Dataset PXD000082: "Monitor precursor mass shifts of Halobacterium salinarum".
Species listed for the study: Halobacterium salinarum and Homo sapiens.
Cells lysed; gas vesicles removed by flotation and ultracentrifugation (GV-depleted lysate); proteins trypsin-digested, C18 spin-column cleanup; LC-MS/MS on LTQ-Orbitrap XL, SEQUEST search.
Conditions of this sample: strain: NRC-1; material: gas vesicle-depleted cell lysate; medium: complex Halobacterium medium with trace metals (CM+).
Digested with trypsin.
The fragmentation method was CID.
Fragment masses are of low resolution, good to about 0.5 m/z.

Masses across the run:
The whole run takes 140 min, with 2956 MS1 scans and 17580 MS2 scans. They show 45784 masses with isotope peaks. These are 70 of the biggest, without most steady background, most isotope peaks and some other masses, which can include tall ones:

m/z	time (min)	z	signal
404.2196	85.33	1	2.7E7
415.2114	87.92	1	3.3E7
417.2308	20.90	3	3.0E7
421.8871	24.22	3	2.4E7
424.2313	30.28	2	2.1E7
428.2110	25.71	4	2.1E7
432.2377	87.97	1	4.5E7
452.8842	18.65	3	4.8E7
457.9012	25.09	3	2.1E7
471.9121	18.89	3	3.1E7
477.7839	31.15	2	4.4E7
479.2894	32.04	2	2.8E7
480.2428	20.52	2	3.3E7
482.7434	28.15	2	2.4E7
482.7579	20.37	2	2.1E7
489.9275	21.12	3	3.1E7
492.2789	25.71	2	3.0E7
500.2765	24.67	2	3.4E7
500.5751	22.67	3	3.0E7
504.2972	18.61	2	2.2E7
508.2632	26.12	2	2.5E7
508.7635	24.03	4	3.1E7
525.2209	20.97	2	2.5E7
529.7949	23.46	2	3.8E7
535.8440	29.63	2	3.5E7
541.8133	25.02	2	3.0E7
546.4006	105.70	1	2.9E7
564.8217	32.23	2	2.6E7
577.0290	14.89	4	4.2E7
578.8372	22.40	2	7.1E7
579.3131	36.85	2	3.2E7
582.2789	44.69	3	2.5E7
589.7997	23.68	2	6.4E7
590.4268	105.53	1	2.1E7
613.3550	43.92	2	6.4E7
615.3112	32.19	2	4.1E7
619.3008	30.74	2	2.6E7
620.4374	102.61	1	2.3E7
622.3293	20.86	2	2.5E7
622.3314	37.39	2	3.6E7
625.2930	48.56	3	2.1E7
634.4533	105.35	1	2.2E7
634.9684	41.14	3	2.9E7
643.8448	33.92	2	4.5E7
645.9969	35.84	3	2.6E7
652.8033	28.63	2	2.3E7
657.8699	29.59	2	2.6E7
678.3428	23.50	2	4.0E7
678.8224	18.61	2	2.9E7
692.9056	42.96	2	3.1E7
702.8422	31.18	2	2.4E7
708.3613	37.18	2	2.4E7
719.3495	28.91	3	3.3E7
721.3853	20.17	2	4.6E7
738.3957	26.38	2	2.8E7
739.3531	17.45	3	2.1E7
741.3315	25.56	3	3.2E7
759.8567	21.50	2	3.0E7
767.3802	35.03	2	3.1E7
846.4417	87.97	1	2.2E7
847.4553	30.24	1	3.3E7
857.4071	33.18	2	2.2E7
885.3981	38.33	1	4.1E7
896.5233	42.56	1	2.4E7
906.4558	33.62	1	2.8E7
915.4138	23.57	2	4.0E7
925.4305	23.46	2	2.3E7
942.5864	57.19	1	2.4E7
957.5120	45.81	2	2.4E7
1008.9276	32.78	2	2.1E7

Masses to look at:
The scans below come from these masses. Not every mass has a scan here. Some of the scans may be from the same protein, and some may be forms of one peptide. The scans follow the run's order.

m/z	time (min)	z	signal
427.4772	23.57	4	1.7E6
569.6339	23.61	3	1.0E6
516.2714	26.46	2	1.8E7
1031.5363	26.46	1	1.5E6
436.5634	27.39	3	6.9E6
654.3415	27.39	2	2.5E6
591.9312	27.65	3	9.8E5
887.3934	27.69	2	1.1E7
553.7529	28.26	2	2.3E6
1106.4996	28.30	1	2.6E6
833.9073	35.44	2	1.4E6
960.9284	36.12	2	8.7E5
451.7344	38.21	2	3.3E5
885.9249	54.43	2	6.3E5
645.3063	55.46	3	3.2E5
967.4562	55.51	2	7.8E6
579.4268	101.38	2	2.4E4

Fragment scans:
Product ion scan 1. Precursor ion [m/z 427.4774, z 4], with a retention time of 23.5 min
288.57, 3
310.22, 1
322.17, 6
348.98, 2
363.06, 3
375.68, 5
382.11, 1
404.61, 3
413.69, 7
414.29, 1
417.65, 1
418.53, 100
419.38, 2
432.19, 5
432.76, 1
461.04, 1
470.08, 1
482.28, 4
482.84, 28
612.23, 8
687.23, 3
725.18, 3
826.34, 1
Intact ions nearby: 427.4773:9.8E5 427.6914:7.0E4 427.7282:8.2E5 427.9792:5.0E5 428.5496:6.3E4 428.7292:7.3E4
Fragment ions:
mz,ion
482.84,y8++
612.23,b6-H2O
413.69,b8-H2O++
432.19,y7++
375.68,y6++
482.28,y4
288.57,y7+++
Peptide call: EAAKDDLTIMHPLPR (0.90)

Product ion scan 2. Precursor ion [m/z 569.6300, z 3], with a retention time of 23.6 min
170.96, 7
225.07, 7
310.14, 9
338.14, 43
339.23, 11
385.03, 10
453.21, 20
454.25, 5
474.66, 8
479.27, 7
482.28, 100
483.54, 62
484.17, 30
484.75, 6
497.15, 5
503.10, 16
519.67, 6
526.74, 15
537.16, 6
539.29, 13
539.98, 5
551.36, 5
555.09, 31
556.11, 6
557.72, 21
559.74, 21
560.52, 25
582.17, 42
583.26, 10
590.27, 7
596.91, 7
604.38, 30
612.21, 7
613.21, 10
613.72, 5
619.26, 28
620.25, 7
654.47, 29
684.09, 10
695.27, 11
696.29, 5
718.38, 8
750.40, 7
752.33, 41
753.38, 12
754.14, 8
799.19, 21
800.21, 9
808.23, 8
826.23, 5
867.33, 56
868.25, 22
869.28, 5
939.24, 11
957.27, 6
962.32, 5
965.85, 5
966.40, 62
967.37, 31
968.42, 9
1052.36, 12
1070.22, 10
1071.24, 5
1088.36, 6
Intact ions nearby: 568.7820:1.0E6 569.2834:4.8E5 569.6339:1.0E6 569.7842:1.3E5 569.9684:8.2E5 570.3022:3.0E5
Fragment ions:
mz,ion
482.28,y4
604.38,b11-H2O++
654.47,y11++
619.26,y5
503.10,y13+++
526.74,y14+++
539.29,y9++
385.03,y3
613.21,b11++ or b6-NH3
310.14,y5++
718.38,b13++ or y12++
620.25,y5 isotope
612.21,b6-H2O
750.40,y6
596.91,y10++
1088.36,b10
Peptide call: EAAKDDLTIMHPLPR (0.90)

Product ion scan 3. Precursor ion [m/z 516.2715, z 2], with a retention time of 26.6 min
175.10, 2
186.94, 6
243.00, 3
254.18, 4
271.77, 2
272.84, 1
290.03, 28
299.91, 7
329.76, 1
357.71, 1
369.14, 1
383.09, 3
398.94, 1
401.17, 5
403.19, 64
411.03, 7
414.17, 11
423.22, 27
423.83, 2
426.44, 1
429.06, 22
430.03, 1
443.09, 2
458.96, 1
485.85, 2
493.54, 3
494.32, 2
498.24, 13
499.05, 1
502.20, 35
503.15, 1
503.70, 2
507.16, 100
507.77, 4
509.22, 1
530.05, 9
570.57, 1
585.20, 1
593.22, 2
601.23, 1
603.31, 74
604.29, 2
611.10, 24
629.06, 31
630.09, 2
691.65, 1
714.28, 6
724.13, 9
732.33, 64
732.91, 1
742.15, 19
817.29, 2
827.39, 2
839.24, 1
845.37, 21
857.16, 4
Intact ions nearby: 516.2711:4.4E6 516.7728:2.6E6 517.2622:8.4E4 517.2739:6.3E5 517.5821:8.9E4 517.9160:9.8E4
Fragment ions:
mz,ion
507.16,precursor-H2O++
603.31,y5
403.19,y3
732.33,y6
502.20,y4
629.06,b6
290.03,y2
423.22,y7++
611.10,b6-H2O
429.06,b4
845.37,y7
742.15,b7
414.17,y7-H2O++
530.05,b5
724.13,b7-H2O
411.03,b4-H2O
299.91,b3
186.94,b2
401.17,a4
857.16,b8
175.10,y1
604.29,y5 isotope
630.09,b6 isotope
503.15,y4 isotope
430.03,b4 isotope
Peptide call: ADIETVLDR (0.99)

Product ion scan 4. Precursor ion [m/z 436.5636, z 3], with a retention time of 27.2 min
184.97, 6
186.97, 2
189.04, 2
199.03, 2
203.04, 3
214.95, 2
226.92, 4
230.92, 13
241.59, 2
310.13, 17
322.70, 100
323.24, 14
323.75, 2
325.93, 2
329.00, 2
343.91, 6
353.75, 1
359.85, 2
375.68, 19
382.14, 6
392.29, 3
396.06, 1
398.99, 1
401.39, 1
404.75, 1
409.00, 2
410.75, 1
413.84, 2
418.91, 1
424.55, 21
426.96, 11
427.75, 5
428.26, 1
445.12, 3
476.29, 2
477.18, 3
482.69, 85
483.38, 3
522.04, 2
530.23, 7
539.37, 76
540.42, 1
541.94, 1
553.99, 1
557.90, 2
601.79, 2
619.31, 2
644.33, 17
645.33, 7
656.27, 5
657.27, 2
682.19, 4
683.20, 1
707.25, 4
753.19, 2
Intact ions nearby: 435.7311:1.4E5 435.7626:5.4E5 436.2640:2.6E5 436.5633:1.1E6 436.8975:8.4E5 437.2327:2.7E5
Against scan 2, this peptide measures about 399.20 Da lighter. Shared peaks include that scan's y5, y5++ and y9++.
Fragment ions:
mz,ion
482.69,y8++
539.37,y9++
375.68,y6++
310.13,y5++
230.92,b2
426.96,b4-H2O
445.12,b4
203.04,a2
619.31,y5
Peptide call: DDLTIMHPLPR (0.99)

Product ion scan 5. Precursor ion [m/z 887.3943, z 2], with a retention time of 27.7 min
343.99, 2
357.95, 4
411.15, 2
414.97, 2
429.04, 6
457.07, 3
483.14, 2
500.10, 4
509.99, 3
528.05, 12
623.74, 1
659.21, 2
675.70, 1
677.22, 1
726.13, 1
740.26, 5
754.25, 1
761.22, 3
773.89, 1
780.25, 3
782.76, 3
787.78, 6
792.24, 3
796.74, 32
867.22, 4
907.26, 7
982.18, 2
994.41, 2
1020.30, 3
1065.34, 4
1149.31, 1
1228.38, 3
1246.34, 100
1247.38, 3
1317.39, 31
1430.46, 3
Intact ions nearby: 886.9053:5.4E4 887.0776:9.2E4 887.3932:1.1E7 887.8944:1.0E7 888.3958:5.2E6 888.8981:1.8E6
Fragment ions:
mz,ion
1246.34,y11
796.74,b15++
1317.39,y12
528.05,b5
907.26,y8
429.04,a4
867.22,b8
500.10,a5
761.22,b14++
1430.46,y13
457.07,b4
1020.30,y9
509.99,b5-H2O
1228.38,y11-H2O
792.24,y7
1247.38,y11 isotope
780.25,y14++
982.18,b9
343.99,b3
677.22,y6
754.25,b7
Peptide call: VDEIAPEIDDTDHAAY (0.99)

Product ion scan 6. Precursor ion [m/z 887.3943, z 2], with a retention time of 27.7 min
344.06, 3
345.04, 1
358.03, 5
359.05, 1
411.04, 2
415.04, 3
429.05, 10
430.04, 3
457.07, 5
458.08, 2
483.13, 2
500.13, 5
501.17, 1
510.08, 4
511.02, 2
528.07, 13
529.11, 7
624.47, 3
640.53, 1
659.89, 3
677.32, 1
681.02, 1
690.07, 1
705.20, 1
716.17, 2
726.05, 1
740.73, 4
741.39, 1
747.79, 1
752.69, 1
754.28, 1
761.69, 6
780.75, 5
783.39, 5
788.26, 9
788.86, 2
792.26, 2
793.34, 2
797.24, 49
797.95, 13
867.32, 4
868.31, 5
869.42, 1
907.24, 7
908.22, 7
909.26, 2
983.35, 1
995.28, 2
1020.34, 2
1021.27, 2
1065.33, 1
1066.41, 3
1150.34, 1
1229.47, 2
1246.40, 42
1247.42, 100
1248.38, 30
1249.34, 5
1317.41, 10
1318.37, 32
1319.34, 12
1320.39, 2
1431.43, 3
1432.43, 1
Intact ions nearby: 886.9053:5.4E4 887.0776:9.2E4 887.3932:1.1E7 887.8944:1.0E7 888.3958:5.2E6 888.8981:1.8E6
The same precursor as scan 5 and at about the same time. Recurring here: that scan's b5, b8, b15++, y7, y8, y9, y11 and y12.
Fragment ions:
mz,ion
797.24,b15++
1246.40,y11
528.07,b5
429.05,a4
1317.41,y12
788.26,b15-H2O++
907.24,y8
457.07,b4
500.13,a5
867.32,b8
510.08,b5-H2O
344.06,b3
1020.34,y9
792.26,y7
1021.27,y9 isotope
458.08,b4 isotope
Peptide call: VDEIAPEIDDTDHAAY (0.99)

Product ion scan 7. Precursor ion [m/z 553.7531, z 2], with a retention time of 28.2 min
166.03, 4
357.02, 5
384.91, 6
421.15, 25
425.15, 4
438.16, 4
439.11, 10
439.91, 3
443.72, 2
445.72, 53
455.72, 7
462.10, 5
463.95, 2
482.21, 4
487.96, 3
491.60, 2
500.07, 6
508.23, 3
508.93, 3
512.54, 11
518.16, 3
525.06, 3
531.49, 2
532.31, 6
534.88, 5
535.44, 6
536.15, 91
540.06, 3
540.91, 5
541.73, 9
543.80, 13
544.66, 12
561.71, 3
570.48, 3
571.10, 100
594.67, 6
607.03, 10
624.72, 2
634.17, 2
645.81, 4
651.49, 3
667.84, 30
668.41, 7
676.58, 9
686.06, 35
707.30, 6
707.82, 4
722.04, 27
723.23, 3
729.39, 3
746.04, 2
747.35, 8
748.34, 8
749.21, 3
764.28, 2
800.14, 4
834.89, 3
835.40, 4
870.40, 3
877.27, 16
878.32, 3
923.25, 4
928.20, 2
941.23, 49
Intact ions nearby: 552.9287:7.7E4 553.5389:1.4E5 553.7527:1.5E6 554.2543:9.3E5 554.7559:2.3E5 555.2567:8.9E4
Fragment ions:
mz,ion
571.10,b6
536.15,y5
941.23,b10
686.06,b7
722.04,y7
421.15,y4
607.03,y6
384.91,b4
500.07,b5
357.02,a4
166.03,y1
923.25,b10-H2O
723.23,y7 isotope
870.40,b9
Peptide call: AAEIDADPSAF (0.99)

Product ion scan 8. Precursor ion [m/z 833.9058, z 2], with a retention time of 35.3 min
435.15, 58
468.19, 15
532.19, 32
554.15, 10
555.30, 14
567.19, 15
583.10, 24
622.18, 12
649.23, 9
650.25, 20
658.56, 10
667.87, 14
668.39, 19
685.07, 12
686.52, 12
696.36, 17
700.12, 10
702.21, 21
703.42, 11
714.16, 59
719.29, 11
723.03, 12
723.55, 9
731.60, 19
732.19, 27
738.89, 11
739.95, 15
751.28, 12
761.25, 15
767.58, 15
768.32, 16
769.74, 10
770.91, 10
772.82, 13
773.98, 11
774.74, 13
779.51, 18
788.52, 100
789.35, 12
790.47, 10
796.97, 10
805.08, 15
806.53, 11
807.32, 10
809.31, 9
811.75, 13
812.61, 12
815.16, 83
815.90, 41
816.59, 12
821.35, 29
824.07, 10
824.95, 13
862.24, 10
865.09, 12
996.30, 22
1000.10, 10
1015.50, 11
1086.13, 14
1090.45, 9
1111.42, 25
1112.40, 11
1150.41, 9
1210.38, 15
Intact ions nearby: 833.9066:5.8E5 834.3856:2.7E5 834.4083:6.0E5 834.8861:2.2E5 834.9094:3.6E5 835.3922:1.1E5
Fragment ions:
mz,ion
1111.42,y11
996.30,y10
1210.38,y12
555.30,b6
622.18,y6
1112.40,y11 isotope
Peptide call: LGGDIVDMGSVDSSSVK selected as M+1 (0.65); alternatively other (0.35)

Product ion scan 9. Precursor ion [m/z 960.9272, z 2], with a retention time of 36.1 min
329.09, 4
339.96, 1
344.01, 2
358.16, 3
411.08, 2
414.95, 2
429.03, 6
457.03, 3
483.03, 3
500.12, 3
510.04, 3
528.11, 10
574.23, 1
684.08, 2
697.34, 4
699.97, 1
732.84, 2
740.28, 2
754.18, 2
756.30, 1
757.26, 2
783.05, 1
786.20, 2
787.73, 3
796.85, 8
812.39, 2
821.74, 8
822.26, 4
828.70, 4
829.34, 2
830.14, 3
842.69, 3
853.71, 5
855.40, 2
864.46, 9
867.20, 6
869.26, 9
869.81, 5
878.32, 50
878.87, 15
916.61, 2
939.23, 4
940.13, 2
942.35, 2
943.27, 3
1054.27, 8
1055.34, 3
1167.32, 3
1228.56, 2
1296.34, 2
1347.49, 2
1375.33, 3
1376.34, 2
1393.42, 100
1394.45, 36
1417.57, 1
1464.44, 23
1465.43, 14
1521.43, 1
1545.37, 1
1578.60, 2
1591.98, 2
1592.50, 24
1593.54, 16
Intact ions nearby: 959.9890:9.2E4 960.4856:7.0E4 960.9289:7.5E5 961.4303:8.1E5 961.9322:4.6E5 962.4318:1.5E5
Relative to scan 5, the neutral mass is about 147.07 Da heavier. Shared peaks include scan 5's b3, b4, b5, b7 and b8. Shifted by that mass: that scan's y7 to 939.23 (y8 here), y8 to 1054.27 (y9 here), y9 to 1167.32 (y10 here), y11 to 1393.42 (y12 here), y12 to 1464.44 (y13 here).
Fragment ions:
mz,ion
1393.42,y12
878.32,b16++
1394.45,y12 isotope
1592.50,b15
1464.44,y13
1593.54,b15 isotope
1465.43,y13 isotope
528.11,b5
869.26,b16-H2O++
1054.27,y9
429.03,a4
867.20,b8
853.71,y15++
939.23,y8
697.34,y12++
329.09,y2
1055.34,y9 isotope
1167.32,y10
510.04,b5-H2O
500.12,a5
457.03,b4
1375.33,y12-H2O
732.84,y13++
940.13,y8 isotope
344.01,b3
754.18,b7
1376.34,y12-H2O isotope
Peptide call: VDEIAPEIDDTDHAAYF (0.99)

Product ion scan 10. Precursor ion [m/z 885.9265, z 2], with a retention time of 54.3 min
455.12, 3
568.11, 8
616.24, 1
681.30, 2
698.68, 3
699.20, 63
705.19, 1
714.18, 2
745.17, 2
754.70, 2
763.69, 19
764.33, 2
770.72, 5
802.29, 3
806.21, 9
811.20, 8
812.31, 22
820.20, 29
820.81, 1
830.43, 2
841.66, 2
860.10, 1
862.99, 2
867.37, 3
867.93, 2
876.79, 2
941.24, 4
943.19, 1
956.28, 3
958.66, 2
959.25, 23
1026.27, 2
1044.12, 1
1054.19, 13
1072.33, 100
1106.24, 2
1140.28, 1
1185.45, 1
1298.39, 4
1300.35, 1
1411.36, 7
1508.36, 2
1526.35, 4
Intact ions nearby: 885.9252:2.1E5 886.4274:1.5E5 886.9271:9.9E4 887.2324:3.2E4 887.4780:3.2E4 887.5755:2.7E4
Fragment ions:
mz,ion
1072.33,b9
699.20,y6
820.20,b14++
959.25,b8
812.31,y7
763.69,b13++
1054.19,b9-H2O
811.20,b14-H2O++
1411.36,b12
941.24,b8-H2O
1298.39,b11
455.12,y4-H2O
754.70,b13-H2O++
681.30,y6-H2O
745.17,b6
Peptide call: EHDSFEDVLPELDIL (0.99)

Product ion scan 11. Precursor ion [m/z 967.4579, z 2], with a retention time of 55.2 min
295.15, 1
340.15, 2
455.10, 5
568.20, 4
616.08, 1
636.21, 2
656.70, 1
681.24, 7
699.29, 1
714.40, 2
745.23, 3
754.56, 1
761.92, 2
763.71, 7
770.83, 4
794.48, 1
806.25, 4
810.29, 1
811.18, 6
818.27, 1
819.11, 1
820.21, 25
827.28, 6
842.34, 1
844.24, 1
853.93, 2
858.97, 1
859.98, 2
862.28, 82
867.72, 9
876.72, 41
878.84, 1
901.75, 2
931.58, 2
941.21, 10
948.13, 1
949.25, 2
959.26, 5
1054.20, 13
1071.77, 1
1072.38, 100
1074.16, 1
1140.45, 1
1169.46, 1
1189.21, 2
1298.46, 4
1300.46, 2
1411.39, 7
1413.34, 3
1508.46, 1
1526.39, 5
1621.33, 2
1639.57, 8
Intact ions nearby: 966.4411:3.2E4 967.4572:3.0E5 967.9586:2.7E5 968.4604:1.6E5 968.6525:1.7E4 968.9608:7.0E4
Against scan 10, this peptide measures about 163.06 Da heavier. The peaks in common include scan 10's b6, b8, b9, b11, b12, b13++ and b14++. Moved by the same mass: that scan's y6 to 862.28 (y7 here).
Fragment ions:
mz,ion
1072.38,b9
862.28,y7
876.72,b15++
820.21,b14++
1054.20,b9-H2O
941.21,b8-H2O
867.72,b15-H2O++
1639.57,b14
1411.39,b12
763.71,b13++
959.26,b8
1526.39,b13
1298.46,b11
745.23,b6
636.21,y5
Peptide call: EHDSFEDVLPELDILY (0.99)

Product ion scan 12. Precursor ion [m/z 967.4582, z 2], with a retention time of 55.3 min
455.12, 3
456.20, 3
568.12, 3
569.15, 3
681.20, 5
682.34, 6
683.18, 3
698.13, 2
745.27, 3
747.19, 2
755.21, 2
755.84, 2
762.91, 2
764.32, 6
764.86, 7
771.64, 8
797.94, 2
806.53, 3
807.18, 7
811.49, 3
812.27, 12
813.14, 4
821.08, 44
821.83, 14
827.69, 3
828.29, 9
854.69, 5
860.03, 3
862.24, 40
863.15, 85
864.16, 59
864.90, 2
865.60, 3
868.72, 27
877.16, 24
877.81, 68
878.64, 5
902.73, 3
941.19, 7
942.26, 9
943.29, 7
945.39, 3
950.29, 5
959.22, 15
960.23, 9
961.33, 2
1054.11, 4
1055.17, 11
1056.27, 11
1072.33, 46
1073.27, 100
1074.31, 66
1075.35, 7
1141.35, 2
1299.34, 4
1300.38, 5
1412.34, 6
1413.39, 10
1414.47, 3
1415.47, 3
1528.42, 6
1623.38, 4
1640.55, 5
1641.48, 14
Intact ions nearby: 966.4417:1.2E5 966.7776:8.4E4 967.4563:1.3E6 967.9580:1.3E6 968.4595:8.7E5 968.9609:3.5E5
The same precursor as scan 11 and at about the same time. The peaks in common include scan 11's b6, b8, b9, b15++ and y7.
Fragment ions:
mz,ion
1072.33,b9
862.24,y7
877.16,b15++
959.22,b8
960.23,b8 isotope
941.19,b8-H2O
1300.38,y11-H2O
860.03,b7
745.27,b6
1141.35,a10
747.19,y6-H2O
Peptide call: EHDSFEDVLPELDILY (0.65); alternatively other (0.35)

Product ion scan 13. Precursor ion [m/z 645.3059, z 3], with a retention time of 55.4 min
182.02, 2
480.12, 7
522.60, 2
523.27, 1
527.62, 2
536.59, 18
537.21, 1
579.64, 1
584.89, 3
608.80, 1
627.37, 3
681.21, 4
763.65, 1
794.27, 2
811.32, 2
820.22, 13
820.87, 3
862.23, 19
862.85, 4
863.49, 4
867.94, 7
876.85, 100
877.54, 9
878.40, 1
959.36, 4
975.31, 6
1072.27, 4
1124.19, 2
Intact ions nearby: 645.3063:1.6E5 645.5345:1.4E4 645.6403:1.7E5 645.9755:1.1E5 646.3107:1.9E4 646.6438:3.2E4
The same neutral mass as scan 11, in a different charge state and at about the same time. The peaks in common include scan 11's b8, b9, b14++, b15++ and y7.
Fragment ions:
mz,ion
876.85,b15++
862.23,y7
536.59,b9++
820.22,b14++
867.94,b15-H2O++
480.12,b8++
975.31,y8
959.36,b8
1072.27,b9
182.02,y1
Peptide call: EHDSFEDVLPELDILY (0.90)

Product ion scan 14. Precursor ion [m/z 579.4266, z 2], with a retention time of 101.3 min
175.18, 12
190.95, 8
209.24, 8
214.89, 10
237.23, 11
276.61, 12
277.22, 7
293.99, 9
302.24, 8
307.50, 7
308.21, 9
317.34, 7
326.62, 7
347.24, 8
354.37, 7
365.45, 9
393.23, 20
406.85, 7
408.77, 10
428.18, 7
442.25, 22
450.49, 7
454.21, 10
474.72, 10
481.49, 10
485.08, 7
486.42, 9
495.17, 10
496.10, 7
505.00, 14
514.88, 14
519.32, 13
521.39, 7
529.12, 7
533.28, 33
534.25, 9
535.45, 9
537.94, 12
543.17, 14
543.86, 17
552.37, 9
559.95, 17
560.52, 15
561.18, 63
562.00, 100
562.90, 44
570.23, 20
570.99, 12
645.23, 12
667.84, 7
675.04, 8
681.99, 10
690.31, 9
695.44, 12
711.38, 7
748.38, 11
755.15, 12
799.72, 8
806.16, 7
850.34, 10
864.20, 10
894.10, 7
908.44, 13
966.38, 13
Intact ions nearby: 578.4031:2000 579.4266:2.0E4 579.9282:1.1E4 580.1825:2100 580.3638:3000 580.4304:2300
Fragment ions: -
Peptide call: no peptide assigned

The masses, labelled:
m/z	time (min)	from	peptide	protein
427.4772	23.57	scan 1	EAAKDDLTIMHPLPR	pyrB
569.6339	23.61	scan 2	EAAKDDLTIMHPLPR	pyrB
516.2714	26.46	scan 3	ADIETVLDR	pyrB
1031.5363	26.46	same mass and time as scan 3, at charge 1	ADIETVLDR	pyrB
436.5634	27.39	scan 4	DDLTIMHPLPR	pyrB
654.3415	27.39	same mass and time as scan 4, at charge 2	DDLTIMHPLPR	pyrB
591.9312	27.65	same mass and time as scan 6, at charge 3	VDEIAPEIDDTDHAAY	pyrB
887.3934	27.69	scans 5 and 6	VDEIAPEIDDTDHAAY	pyrB
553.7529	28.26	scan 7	AAEIDADPSAF	pyrB
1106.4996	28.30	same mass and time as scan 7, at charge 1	AAEIDADPSAF	pyrB
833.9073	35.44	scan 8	LGGDIVDMGSVDSSSVK selected as M+1 (uncertain)	pyrB, if the peptide is right
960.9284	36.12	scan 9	VDEIAPEIDDTDHAAYF	pyrB
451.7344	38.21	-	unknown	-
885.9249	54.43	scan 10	EHDSFEDVLPELDIL	pyrB
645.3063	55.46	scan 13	EHDSFEDVLPELDILY	pyrB
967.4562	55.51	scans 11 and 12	EHDSFEDVLPELDILY	pyrB
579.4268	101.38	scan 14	unknown	-

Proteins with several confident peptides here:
- Scans 1, 2, 3, 4, 5, 6, 7, 9, 10, 11 and 13: 8 peptides of Aspartate carbamoyltransferase catalytic subunit (pyrB, Q9HHN4). These scans cover residues 15-34, 207-222 and 252-283 of its 310 residues. Scans 8 and 12 may belong here too.